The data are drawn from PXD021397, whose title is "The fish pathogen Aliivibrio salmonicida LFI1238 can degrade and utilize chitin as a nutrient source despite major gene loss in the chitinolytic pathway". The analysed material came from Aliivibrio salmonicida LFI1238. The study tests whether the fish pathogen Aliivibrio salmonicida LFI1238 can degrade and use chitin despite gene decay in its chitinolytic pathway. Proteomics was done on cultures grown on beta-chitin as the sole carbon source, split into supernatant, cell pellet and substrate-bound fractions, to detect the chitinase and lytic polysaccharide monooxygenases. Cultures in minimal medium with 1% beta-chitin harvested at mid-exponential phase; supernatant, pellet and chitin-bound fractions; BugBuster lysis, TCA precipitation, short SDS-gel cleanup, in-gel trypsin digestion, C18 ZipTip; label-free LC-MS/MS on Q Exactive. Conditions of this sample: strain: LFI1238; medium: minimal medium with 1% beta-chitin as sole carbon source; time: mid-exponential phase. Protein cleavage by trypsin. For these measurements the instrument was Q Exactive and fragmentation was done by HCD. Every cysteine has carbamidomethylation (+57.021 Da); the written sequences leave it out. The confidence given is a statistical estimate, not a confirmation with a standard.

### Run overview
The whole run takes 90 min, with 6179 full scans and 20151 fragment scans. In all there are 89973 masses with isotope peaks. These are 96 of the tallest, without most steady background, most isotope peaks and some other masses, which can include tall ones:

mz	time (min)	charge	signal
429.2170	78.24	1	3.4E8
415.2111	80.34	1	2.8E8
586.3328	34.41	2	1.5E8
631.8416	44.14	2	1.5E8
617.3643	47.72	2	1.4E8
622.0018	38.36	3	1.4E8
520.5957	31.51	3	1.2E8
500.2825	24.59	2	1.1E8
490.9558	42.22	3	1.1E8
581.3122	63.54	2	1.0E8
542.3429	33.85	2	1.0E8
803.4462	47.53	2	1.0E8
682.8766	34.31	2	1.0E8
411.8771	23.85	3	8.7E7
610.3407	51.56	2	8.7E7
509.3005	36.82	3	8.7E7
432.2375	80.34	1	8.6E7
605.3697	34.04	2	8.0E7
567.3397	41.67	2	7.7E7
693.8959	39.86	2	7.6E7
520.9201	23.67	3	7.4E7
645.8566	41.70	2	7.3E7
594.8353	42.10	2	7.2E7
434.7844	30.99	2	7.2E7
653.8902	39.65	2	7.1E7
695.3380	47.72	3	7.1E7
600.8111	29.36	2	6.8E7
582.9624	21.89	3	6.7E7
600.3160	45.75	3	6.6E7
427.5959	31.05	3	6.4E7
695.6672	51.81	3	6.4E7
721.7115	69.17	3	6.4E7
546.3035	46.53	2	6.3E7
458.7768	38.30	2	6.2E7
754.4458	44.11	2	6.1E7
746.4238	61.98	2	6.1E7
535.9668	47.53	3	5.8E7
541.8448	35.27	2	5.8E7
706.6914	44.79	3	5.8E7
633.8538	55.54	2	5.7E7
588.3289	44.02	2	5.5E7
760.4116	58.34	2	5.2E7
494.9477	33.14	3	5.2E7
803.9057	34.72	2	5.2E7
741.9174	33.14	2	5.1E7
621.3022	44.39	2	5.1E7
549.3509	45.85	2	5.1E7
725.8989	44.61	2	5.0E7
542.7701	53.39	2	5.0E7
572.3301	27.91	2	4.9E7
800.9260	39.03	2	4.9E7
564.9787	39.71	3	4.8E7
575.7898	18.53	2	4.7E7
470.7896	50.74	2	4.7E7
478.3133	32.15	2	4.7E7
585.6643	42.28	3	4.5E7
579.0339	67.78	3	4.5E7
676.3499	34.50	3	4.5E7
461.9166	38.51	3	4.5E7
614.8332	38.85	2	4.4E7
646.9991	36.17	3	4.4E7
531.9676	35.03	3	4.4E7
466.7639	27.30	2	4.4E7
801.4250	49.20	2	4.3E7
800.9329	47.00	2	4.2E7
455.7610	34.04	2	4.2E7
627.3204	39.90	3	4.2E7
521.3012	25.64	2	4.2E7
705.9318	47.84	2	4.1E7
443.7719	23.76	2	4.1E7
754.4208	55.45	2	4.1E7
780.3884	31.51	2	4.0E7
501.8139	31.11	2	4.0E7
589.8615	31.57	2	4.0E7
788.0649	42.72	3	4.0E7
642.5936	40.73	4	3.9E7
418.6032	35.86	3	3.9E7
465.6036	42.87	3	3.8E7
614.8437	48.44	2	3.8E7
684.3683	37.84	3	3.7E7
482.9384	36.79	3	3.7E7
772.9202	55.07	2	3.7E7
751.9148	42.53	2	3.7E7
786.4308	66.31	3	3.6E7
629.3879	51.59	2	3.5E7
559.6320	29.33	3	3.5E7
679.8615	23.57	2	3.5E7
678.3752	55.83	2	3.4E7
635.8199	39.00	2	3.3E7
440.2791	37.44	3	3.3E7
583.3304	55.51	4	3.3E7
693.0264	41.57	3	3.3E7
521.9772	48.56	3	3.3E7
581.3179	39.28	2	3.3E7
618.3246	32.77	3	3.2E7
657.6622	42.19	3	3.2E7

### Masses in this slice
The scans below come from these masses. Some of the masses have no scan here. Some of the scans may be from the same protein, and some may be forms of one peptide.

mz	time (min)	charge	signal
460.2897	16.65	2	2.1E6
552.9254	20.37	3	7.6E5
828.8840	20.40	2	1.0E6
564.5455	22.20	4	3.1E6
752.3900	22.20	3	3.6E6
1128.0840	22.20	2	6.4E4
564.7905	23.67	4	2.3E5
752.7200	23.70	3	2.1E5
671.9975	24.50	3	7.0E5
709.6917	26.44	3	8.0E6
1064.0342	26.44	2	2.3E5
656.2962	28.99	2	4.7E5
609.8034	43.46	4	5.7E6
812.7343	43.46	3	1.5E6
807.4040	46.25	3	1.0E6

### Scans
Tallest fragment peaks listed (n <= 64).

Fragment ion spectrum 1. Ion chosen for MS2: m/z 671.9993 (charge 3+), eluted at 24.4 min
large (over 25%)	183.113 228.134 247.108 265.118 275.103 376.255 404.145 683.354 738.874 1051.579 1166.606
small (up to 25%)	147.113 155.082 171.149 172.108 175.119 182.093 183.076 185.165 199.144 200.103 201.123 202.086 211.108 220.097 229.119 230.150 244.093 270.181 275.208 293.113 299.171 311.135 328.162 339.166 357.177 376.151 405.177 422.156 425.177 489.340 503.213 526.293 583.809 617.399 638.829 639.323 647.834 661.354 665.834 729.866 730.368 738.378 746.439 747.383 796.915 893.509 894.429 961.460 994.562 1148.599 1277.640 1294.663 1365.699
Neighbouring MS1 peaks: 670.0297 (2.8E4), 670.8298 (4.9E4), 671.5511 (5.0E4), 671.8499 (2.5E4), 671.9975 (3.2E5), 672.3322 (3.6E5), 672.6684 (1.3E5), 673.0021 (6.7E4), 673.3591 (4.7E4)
Fragment ions: 147.113: y1 +K | 275.208: y2 +K | 376.255: y3 +T | 489.340: y4 +I | 617.399: y5 +Q | 746.439: y6 +E | 893.509: y7 +F | 994.562: y8 +T | 1051.579: y9 +G | 526.293: y9 2+ | 1166.606: y10 +D | 583.809: y10 2+ | 1294.663: y11 +Q | 647.834: y11 2+ | 1365.699: y12 +A | 683.354: y12 2+ | 747.383: y13 2+ +Q | 796.915: y14 2+ +V | 293.113: b2 +EY | 422.156: b3 +E | 1148.599: y10-H2O | 1277.640: y11-NH3 | 638.829: y11-H2O 2+ | 639.323: y11-NH3 2+ | 738.378: y13-H2O 2+ | 738.874: y13-NH3 2+ | 275.103: b2-H2O | 404.145: b3-H2O | 503.213: b4-H2O | 265.118: a2 | 172.108: int(QA-CO) | 200.103: int(QA) | 201.123: int(EV-CO) | 211.108: int(EV-H2O) | 228.134: int(VQ) | 229.119: int(EV) | 230.150: int(TK) | 244.093: int(QD) | 299.171: int(VQA) | 328.162: int(QAQ) | 339.166: int(EVQ-H2O) | 357.177: int(EVQ) | 405.177: int(FEQ)
Peptide call: EYEVQAQDGTFEQITKK
Confidence in the match: 99%
Protein: Small ribosomal subunit protein uS2 (rpsB, B6EK57)

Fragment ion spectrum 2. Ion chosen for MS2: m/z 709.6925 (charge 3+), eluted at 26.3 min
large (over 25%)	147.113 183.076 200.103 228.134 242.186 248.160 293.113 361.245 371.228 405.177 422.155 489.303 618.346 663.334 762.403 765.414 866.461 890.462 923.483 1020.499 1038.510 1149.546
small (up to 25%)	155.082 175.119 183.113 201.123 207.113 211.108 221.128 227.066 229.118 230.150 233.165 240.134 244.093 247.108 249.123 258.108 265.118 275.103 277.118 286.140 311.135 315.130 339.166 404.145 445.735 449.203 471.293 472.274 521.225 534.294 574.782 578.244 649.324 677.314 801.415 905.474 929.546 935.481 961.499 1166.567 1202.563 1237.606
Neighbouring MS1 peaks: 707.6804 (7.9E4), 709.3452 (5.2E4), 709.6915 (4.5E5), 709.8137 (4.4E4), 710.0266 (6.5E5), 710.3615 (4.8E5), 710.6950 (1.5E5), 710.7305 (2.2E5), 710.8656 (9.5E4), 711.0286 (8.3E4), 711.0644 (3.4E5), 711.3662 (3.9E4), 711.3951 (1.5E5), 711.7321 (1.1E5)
Fragment ions: 147.113: y1 +K | 248.160: y2 +T | 361.245: y3 +I | 489.303: y4 +Q | 618.346: y5 +E | 765.414: y6 +F | 866.461: y7 +T | 923.483: y8 +G | 1038.510: y9 +D | 1166.567: y10 +Q | 1237.606: y11 +A | 242.186: b2 +LK | 371.228: b3 +E | 534.294: b4 +Y | 663.334: b5 +E | 762.403: b6 +V | 890.462: b7 +Q | 445.735: b7 2+ | 961.499: b8 +A | 230.150: y2-H2O | 471.293: y4-H2O | 472.274: y4-NH3 | 905.474: y8-H2O | 1020.499: y9-H2O | 1149.546: y10-NH3 | 574.782: y10-H2O 2+ | 200.103: int(QA) | 201.123: int(EV-CO) | 211.108: int(EV-H2O) | 221.128: int(TF-CO) | 228.134: int(VQ) | 229.118: int(EV) | 244.093: int(QD) | 249.123: int(TF) | 258.108: int(EQ) | 265.118: int(EY-CO) | 275.103: int(EY-H2O) | 277.118: int(FE) | 293.113: int(EY) | 315.130: int(AQD) | 404.145: int(EYE-H2O) | 405.177: int(FEQ) | 422.155: int(EYE) | 521.225: int(EYEV)
Peptide call: LKEYEVQAQDGTFEQITK
Confidence in the match: 99%
Protein: Small ribosomal subunit protein uS2 (rpsB, B6EK57)

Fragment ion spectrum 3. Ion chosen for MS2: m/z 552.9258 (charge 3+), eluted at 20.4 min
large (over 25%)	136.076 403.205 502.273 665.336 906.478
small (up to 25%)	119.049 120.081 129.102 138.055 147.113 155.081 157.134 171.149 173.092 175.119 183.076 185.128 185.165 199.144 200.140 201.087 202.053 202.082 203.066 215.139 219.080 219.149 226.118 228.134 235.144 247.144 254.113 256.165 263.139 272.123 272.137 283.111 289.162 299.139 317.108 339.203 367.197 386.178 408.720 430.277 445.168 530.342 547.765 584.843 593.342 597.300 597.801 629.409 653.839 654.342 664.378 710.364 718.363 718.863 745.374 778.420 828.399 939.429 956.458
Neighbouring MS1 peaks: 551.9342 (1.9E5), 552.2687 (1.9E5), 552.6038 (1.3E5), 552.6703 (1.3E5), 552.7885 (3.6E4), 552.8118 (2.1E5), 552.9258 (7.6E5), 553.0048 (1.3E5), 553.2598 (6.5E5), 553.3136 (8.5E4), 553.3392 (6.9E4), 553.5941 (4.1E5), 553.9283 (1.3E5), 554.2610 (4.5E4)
Fragment ions: 175.119: y1 +R | 289.162: y2 +N | 403.205: y3 +N | 502.273: y4 +V | 665.336: y5 +Y | 828.399: y6 +Y | 956.458: y7 +Q | 201.087: b2 +EA | 272.123: b3 +A | 272.137: y2-NH3 | 386.178: y3-NH3 | 939.429: y7-NH3 | 183.076: b2-H2O | 254.113: b3-H2O | 367.197: b4-H2O | 173.092: a2 | 157.134: int(AI-CO) | 185.128: int(AI) | 200.140: int(IN-CO) | 202.082: int(NS) | 203.066: int(SD) | 228.134: int(IN) | 235.144: int(YV-CO) | 256.165: int(AAI) | 263.139: int(YV) | 317.108: int(NSD) | 445.168: int(NSDQ) | 136.076: imm Y
Peptide call: EAAINSDQYYVNNR
Confidence in the match: 99%
Protein: Small ribosomal subunit protein uS2 (rpsB, B6EK57)

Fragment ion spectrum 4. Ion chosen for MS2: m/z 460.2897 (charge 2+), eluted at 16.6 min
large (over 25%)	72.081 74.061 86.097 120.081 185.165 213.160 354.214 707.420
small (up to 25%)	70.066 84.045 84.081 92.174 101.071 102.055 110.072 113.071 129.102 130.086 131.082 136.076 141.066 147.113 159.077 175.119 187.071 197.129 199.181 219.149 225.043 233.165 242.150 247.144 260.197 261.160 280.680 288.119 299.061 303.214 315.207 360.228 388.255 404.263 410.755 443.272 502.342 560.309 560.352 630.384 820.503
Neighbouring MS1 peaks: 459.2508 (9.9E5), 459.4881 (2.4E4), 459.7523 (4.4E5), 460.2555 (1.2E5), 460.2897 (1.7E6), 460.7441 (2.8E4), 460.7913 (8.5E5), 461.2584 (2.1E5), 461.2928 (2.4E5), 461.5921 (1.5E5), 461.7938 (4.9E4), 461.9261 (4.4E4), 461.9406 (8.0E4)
Fragment ions: 175.119: y1 +R | 303.214: y2 +K | 404.263: y3 +T | 560.352: y5 +VG | 280.680: y5 2+ | 707.420: y6 +F | 354.214: y6 2+ | 820.503: y7 +L | 410.755: y7 2+ | 213.160: b2 +VL | 360.228: b3 +F | 443.272: y4-H2O | 185.165: a2 | 131.082: int(GT-CO) | 141.066: int(GT-H2O) | 159.077: int(GT) | 219.149: int(FV-CO) | 233.165: int(LF-CO) | 247.144: int(FV) | 261.160: int(LF) | 72.081: imm V | 74.061: imm T | 84.081: imm K-NH3 | 86.097: imm L/I | 120.081: imm F
Peptide call: VLFVGTKR
Confidence in the match: 99%
Protein: Small ribosomal subunit protein uS2 (rpsB, B6EK57)

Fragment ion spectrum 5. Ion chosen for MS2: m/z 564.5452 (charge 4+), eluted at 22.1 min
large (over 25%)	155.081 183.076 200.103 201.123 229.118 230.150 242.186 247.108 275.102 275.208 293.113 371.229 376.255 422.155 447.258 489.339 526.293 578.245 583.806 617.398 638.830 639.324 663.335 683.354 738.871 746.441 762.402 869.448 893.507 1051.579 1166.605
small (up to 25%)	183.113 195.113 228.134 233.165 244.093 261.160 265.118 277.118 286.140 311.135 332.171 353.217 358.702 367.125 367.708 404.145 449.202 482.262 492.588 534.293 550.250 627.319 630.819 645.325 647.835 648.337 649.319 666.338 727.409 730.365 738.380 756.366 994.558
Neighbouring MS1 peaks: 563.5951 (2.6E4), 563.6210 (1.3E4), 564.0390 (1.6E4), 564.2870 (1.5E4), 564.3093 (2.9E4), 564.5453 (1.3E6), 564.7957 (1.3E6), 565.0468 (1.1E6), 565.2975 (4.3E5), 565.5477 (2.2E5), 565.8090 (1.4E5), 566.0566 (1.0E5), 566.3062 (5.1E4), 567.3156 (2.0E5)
Compared with scan 2, this peptide measures about 128.10 Da heavier. Recurring here: scan 2's b2, b3, b4, b5 and b6. Shifted by that mass: scan 2's y1 to 275.208 (y2 here), y2 to 376.255 (y3 here), y3 to 489.339 (y4 here), y4 to 617.398 (y5 here), y5 to 746.441 (y6 here).
Fragment ions: 275.208: y2 +KK | 376.255: y3 +T | 489.339: y4 +I | 617.398: y5 +Q | 746.441: y6 +E | 893.507: y7 +F | 447.258: y7 2+ | 994.558: y8 +T | 1051.579: y9 +G | 526.293: y9 2+ | 1166.605: y10 +D | 583.806: y10 2+ | 647.835: y11 2+ +Q | 683.354: y12 2+ +A | 242.186: b2 +LK | 371.229: b3 +E | 534.293: b4 +Y | 663.335: b5 +E | 332.171: b5 2+ | 762.402: b6 +V | 638.830: y11-H2O 2+ | 639.324: y11-NH3 2+ | 738.380: y13-H2O 2+ | 738.871: y13-NH3 2+ | 353.217: b3-H2O | 645.325: b5-H2O | 200.103: int(QA) | 201.123: int(EV-CO) | 228.134: int(VQ) | 229.118: int(EV) | 230.150: int(TK) | 244.093: int(QD) | 265.118: int(EY-CO) | 275.102: int(EY-H2O) | 277.118: int(FE) | 293.113: int(EY) | 404.145: int(EYE-H2O) | 422.155: int(EYE) | 550.250: int(KEYE) | 648.337: y11 2+ 13C
Peptide call: LKEYEVQAQDGTFEQITKK
Confidence in the match: 99%
Protein: Small ribosomal subunit protein uS2 (rpsB, B6EK57)

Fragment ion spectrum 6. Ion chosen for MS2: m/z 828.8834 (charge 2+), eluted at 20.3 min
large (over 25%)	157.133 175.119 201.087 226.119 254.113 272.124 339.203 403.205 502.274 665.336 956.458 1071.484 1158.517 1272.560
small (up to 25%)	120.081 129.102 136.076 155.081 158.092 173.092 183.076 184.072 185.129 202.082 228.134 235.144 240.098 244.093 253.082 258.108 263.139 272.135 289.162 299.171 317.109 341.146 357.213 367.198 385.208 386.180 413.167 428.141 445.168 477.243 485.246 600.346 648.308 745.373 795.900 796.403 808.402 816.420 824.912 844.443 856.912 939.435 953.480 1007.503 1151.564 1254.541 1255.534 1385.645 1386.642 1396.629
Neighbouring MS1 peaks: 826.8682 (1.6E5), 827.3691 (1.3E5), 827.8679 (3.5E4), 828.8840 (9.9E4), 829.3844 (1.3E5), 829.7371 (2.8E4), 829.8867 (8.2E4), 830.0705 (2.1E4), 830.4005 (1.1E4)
Same neutral mass as scan 3, in a different charge state and at about the same time. Shared peaks include that scan's b2, b3, y1, y2, y3, y4, y5 and y7.
Fragment ions: 175.119: y1 +R | 289.162: y2 +N | 403.205: y3 +N | 502.274: y4 +V | 665.336: y5 +Y | 956.458: y7 +QY | 1071.484: y8 +D | 1158.517: y9 +S | 1272.560: y10 +N | 1385.645: y11 +I | 201.087: b2 +EA | 272.124: b3 +A | 385.208: b4 +I | 158.092: y1-NH3 | 272.135: y2-NH3 | 386.180: y3-NH3 | 485.246: y4-NH3 | 648.308: y5-NH3 | 939.435: y7-NH3 | 1255.534: y10-NH3 | 183.076: b2-H2O | 254.113: b3-H2O | 367.198: b4-H2O | 173.092: a2 | 357.213: a4 | 157.133: int(AI-CO) | 184.072: int(NS-H2O) | 185.129: int(AI) | 202.082: int(NS) | 228.134: int(IN) | 235.144: int(YV-CO) | 244.093: int(DQ) | 263.139: int(YV) | 299.171: int(AIN) | 317.109: int(NSD) | 445.168: int(NSDQ) | 136.076: imm Y | 1386.642: y11 13C
Peptide call: EAAINSDQYYVNNR
Confidence in the match: 99%
Protein: Small ribosomal subunit protein uS2 (rpsB, B6EK57)

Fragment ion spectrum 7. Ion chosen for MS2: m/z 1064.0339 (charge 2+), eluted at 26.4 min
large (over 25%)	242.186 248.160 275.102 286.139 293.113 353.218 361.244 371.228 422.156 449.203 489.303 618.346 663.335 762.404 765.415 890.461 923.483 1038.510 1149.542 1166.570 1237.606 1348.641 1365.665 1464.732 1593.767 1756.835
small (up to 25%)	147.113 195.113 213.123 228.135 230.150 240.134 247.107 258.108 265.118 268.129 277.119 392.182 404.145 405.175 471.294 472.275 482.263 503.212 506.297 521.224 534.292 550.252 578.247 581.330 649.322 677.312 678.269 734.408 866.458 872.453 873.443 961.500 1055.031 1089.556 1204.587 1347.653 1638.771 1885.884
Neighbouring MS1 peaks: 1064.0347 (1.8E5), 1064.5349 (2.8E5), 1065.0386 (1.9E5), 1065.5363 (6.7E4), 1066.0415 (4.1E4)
The same neutral mass as scan 2, in a different charge state and at about the same time. Recurring here: that scan's y4, y5, y6, y7, y8, y9, y10 and y11.
Fragment ions: 147.113: y1 +K | 248.160: y2 +T | 361.244: y3 +I | 489.303: y4 +Q | 618.346: y5 +E | 765.415: y6 +F | 866.458: y7 +T | 923.483: y8 +G | 1038.510: y9 +D | 1166.570: y10 +Q | 1237.606: y11 +A | 1365.665: y12 +Q | 1464.732: y13 +V | 1593.767: y14 +E | 1756.835: y15 +Y | 1885.884: y16 +E | 242.186: b2 +LK | 371.228: b3 +E | 534.292: b4 +Y | 663.335: b5 +E | 762.404: b6 +V | 890.461: b7 +Q | 961.500: b8 +A | 1089.556: b9 +Q | 1204.587: b10 +D | 1638.771: b14 | 230.150: y2-H2O | 471.294: y4-H2O | 472.275: y4-NH3 | 1149.542: y10-NH3 | 1347.653: y12-H2O | 1348.641: y12-NH3 | 353.218: b3-H2O | 872.453: b7-H2O | 873.443: b7-NH3 | 506.297: a4 | 734.408: a6 | 1055.031: p-H2O 2+ | 228.135: int(VQ) | 258.108: int(EQ) | 265.118: int(EY-CO) | 275.102: int(EY-H2O) | 277.119: int(FE) | 293.113: int(EY) | 392.182: int(YEV) | 404.145: int(EYE-H2O) | 405.175: int(FEQ) | 422.156: int(EYE) | 521.224: int(EYEV) | 550.252: int(KEYE)
Peptide call: LKEYEVQAQDGTFEQITK
Confidence in the match: 99%
Protein: Small ribosomal subunit protein uS2 (rpsB, B6EK57)

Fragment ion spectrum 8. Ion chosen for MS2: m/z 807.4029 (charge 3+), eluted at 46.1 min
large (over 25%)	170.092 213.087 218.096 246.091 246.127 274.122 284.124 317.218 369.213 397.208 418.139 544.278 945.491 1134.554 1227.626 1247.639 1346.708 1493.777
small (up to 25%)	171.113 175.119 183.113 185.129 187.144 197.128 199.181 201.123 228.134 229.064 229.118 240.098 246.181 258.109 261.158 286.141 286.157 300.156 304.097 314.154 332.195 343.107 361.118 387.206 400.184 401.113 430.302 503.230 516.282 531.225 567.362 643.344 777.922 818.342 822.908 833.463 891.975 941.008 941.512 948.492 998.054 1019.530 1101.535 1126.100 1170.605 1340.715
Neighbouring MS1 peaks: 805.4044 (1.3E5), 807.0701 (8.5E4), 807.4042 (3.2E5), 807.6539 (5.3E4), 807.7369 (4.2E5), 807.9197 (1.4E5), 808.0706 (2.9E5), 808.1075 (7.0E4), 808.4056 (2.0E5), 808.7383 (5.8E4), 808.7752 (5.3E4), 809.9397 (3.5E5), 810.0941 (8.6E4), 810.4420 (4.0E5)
Fragment ions: 246.181: y2 +VK | 317.218: y3 +A | 430.302: y4 +I | 567.362: y5 +H | 833.463: y7 +HE | 948.492: y8 +D | 1019.530: y9 +A | 1134.554: y10 +D | 1247.639: y11 +I | 1346.708: y12 +V | 1493.777: y13 +F | 945.491: y17 2+ | 246.091: b2 +NM | 361.118: b3 +N[+0.9840] | 418.139: b4 +G | 531.225: b5 +L | 229.064: b2-NH3 | 343.107: b3-H2O | 401.113: b4-NH3 | 218.096: a2 | 503.230: a5 | 284.124: int(PDA) | 286.141: int(N[+0.9840]GL) | 300.156: int(DAL) | 304.097: int(MN[+0.9840]G) | 332.195: int(ALF) | 397.208: int(LPDA) | 544.278: int(PDALF) | 643.344: int(PDALFV)
Peptide call: NMN[+0.9840]GLPDALFVIDADHEHIAVK
Confidence in the match: 99%
Protein: Small ribosomal subunit protein uS2 (rpsB, B6EK57)

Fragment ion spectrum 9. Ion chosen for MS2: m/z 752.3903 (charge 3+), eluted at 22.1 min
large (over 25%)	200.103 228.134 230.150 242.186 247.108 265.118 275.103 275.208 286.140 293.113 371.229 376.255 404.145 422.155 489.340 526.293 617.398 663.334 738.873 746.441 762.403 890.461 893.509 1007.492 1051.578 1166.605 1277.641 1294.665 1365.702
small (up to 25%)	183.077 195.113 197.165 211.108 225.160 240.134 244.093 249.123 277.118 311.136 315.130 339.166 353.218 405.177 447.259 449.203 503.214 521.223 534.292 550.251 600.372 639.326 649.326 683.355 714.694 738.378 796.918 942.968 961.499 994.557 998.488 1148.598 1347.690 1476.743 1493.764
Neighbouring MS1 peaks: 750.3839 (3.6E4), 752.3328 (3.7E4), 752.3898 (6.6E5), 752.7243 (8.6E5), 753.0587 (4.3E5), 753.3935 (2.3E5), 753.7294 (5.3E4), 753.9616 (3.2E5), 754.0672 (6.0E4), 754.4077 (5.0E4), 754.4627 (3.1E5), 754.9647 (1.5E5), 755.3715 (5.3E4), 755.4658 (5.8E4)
Same neutral mass as scan 5, at another charge and at about the same time. Recurring here: that scan's y6, y7, y7 2+, y8, y9, y9 2+, y10 and y12 2+.
Fragment ions: 275.208: y2 +KK | 376.255: y3 +T | 489.340: y4 +I | 617.398: y5 +Q | 746.441: y6 +E | 893.509: y7 +F | 447.259: y7 2+ | 994.557: y8 +T | 1051.578: y9 +G | 526.293: y9 2+ | 1166.605: y10 +D | 1294.665: y11 +Q | 1365.702: y12 +A | 683.355: y12 2+ | 1493.764: y13 +Q | 796.918: y14 2+ +V | 942.968: y16 2+ +YE | 1007.492: y17 2+ +E | 714.694: y18 3+ +K | 242.186: b2 +LK | 371.229: b3 +E | 534.292: b4 +Y | 663.334: b5 +E | 762.403: b6 +V | 890.461: b7 +Q | 961.499: b8 +A | 600.372: y5-NH3 | 1148.598: y10-H2O | 1277.641: y11-NH3 | 639.326: y11-NH3 2+ | 1347.690: y12-H2O | 1476.743: y13-NH3 | 738.378: y13-H2O 2+ | 738.873: y13-NH3 2+ | 998.488: y17-H2O 2+ | 225.160: b2-NH3 | 353.218: b3-H2O | 200.103: int(QA) | 228.134: int(VQ) | 230.150: int(TK) | 244.093: int(QD) | 249.123: int(TF) | 265.118: int(EY-CO) | 275.103: int(EY-H2O) | 277.118: int(FE) | 293.113: int(EY) | 315.130: int(AQD) | 404.145: int(EYE-H2O) | 405.177: int(FEQ) | 422.155: int(EYE) | 521.223: int(EYEV) | 550.251: int(KEYE)
Peptide call: LKEYEVQAQDGTFEQITKK
Confidence in the match: 99%
Protein: Small ribosomal subunit protein uS2 (rpsB, B6EK57)

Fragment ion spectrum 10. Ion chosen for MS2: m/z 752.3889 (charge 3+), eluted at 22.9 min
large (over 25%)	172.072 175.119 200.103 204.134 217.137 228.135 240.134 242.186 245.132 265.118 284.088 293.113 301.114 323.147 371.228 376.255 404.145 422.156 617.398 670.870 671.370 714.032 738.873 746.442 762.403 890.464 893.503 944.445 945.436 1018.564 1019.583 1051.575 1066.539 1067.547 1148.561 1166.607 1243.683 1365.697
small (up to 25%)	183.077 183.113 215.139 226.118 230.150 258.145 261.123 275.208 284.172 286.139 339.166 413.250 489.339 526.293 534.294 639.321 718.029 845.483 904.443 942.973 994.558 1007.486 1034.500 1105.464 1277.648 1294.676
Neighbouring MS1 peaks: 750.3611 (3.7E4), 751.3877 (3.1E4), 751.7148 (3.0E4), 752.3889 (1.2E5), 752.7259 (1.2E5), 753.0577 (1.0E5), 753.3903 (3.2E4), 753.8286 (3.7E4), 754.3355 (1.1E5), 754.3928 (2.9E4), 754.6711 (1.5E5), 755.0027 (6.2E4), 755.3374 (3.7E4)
Same precursor as scan 9. Recurring here: that scan's y8, y9, y9 2+, y10, y11, y12, y16 2+ and y17 2+.
Fragment ions: 275.208: y2 +KK | 376.255: y3 +T | 489.339: y4 +I | 617.398: y5 +Q | 746.442: y6 +E | 893.503: y7 +F | 994.558: y8 +T | 1051.575: y9 +G | 526.293: y9 2+ | 1166.607: y10 +D | 1294.676: y11 +Q | 1365.697: y12 +A | 942.973: y16 2+ | 1007.486: y17 2+ +E | 242.186: b2 +LK | 371.228: b3 +E | 534.294: b4 +Y | 762.403: b6 +EV | 890.464: b7 +Q | 1277.648: y11-NH3 | 639.321: y11-NH3 2+ | 738.873: y13-NH3 2+ | 301.114: int(QDG) | 404.145: int(EYE-H2O) | 422.156: int(EYE)
Peptide call: LKEYEVQAQDGTFEQITKK
Confidence in the match: 99%
Protein: Small ribosomal subunit protein uS2 (rpsB, B6EK57)

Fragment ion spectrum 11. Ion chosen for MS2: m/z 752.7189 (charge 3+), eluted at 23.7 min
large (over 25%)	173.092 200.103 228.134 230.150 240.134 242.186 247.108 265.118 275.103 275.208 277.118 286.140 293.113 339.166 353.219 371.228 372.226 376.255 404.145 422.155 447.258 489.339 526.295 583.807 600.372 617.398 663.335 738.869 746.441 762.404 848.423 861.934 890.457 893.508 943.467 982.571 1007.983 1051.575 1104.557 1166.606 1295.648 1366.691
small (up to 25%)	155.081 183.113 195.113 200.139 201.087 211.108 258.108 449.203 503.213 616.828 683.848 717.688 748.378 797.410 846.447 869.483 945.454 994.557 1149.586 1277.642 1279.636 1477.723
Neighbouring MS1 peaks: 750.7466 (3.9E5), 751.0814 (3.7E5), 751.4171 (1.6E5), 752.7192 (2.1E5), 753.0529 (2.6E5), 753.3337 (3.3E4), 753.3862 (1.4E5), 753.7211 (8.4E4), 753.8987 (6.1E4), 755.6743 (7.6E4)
Against scan 5, this peptide measures about 0.98 Da heavier. Recurring here: scan 5's y6, y7, y7 2+, y8, y9, y9 2+, y10 and y10 2+. Moved by the same mass, divided by the ion's charge: that scan's y12 2+ to 683.848.
Fragment ions: 275.208: y2 +KK | 376.255: y3 +T | 489.339: y4 +I | 617.398: y5 +Q | 746.441: y6 +E | 893.508: y7 +F | 447.258: y7 2+ | 994.557: y8 +T | 1051.575: y9 +G | 526.295: y9 2+ | 1166.606: y10 +D | 583.807: y10 2+ | 1295.648: y11 +Q[+0.9840] | 1366.691: y12 +A | 683.848: y12 2+ | 797.410: y14 2+ +VQ | 861.934: y15 2+ +E | 943.467: y16 2+ +Y | 1007.983: y17 2+ +E | 242.186: b2 +LK | 371.228: b3 +E | 663.335: b5 +YE | 762.404: b6 +V | 890.457: b7 +Q | 600.372: y5-NH3 | 1149.586: y10-NH3 | 1277.642: y11-H2O | 1477.723: y13-NH3 | 738.869: y13-H2O 2+ | 353.219: b3-H2O | 173.092: int(AQ[+0.9840]-CO) | 200.103: int(QA) | 200.139: int(VQ-CO) | 201.087: int(AQ[+0.9840]) | 228.134: int(VQ) | 230.150: int(TK) | 258.108: int(EQ) | 265.118: int(EY-CO) | 275.103: int(EY-H2O) | 277.118: int(FE) | 293.113: int(EY) | 404.145: int(EYE-H2O) | 422.155: int(EYE)
Peptide call: LKEYEVQAQ[+0.9840]DGTFEQITKK
Confidence in the match: 98%
Protein: Small ribosomal subunit protein uS2 (rpsB, B6EK57)

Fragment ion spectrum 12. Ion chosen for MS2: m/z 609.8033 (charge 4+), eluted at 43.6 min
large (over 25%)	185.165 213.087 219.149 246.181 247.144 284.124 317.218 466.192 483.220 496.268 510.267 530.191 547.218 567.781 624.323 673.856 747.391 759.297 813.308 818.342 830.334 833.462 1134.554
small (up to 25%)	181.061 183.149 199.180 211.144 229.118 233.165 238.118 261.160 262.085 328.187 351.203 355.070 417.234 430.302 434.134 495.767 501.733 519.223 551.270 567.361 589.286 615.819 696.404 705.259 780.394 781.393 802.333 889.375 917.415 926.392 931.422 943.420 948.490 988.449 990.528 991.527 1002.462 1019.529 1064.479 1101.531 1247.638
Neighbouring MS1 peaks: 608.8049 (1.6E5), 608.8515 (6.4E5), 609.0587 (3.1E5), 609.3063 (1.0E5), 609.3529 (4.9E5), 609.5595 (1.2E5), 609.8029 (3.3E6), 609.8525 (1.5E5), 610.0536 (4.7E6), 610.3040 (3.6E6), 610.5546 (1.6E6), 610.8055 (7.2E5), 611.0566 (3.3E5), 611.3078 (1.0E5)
Against scan 8, this peptide measures about 16.00 Da heavier. Recurring here: scan 8's y3, y4, y5, y7, y8, y9, y10 and y11. Shifted by that mass: that scan's b2 to 262.085, b4 to 434.134, b5 to 547.218.
Fragment ions: 246.181: y2 +VK | 317.218: y3 +A | 430.302: y4 +I | 567.361: y5 +H | 696.404: y6 +E | 833.462: y7 +H | 417.234: y7 2+ | 948.490: y8 +D | 1019.529: y9 +A | 510.267: y9 2+ | 1134.554: y10 +D | 567.781: y10 2+ | 1247.638: y11 +I | 624.323: y11 2+ | 673.856: y12 2+ +V | 747.391: y13 2+ +F | 262.085: b2 +NM[+15.9949] | 434.134: b4 +N[+0.9840]G | 547.218: b5 +L | 759.297: b7 +PD | 830.334: b8 +A | 943.420: b9 +L | 483.220: b5-CH4SO | 530.191: b5-NH3 | 813.308: b8-NH3 | 926.392: b9-NH3 | 519.223: a5 | 183.149: int(LP-CO) | 211.144: int(LP) | 213.087: int(PD) | 219.149: int(FV-CO) | 229.118: int(ID) | 233.165: int(LF-CO) | 247.144: int(FV) | 261.160: int(LF) | 284.124: int(PDA) | 328.187: int(VID)
Peptide call: NM[+15.9949]N[+0.9840]GLPDALFVIDADHEHIAVK
Confidence in the match: 95%
Protein: Small ribosomal subunit protein uS2 (rpsB, B6EK57)

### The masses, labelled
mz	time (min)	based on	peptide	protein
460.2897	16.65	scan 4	VLFVGTKR	rpsB
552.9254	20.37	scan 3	EAAINSDQYYVNNR	rpsB
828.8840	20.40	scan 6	EAAINSDQYYVNNR	rpsB
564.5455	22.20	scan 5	LKEYEVQAQDGTFEQITKK	rpsB
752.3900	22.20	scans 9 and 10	LKEYEVQAQDGTFEQITKK	rpsB
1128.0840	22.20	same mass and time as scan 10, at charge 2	LKEYEVQAQDGTFEQITKK	rpsB
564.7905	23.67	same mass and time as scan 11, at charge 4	LKEYEVQAQ[+0.9840]DGTFEQITKK	rpsB
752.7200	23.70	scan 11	LKEYEVQAQ[+0.9840]DGTFEQITKK	rpsB
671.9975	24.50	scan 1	EYEVQAQDGTFEQITKK	rpsB
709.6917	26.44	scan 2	LKEYEVQAQDGTFEQITK	rpsB
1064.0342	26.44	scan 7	LKEYEVQAQDGTFEQITK	rpsB
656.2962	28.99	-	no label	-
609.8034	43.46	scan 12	NM[+15.9949]N[+0.9840]GLPDALFVIDADHEHIAVK	rpsB
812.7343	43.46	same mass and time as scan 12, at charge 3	NM[+15.9949]N[+0.9840]GLPDALFVIDADHEHIAVK	rpsB
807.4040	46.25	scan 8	NMN[+0.9840]GLPDALFVIDADHEHIAVK	rpsB

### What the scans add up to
- Scans 1, 2, 3, 4, 5, 6, 7, 8, 9, 10, 11 and 12: 6 peptides of Small ribosomal subunit protein uS2 (rpsB, B6EK57). These scans cover residues 67-74, 82-95, 114-132 and 153-174 of its 243 residues.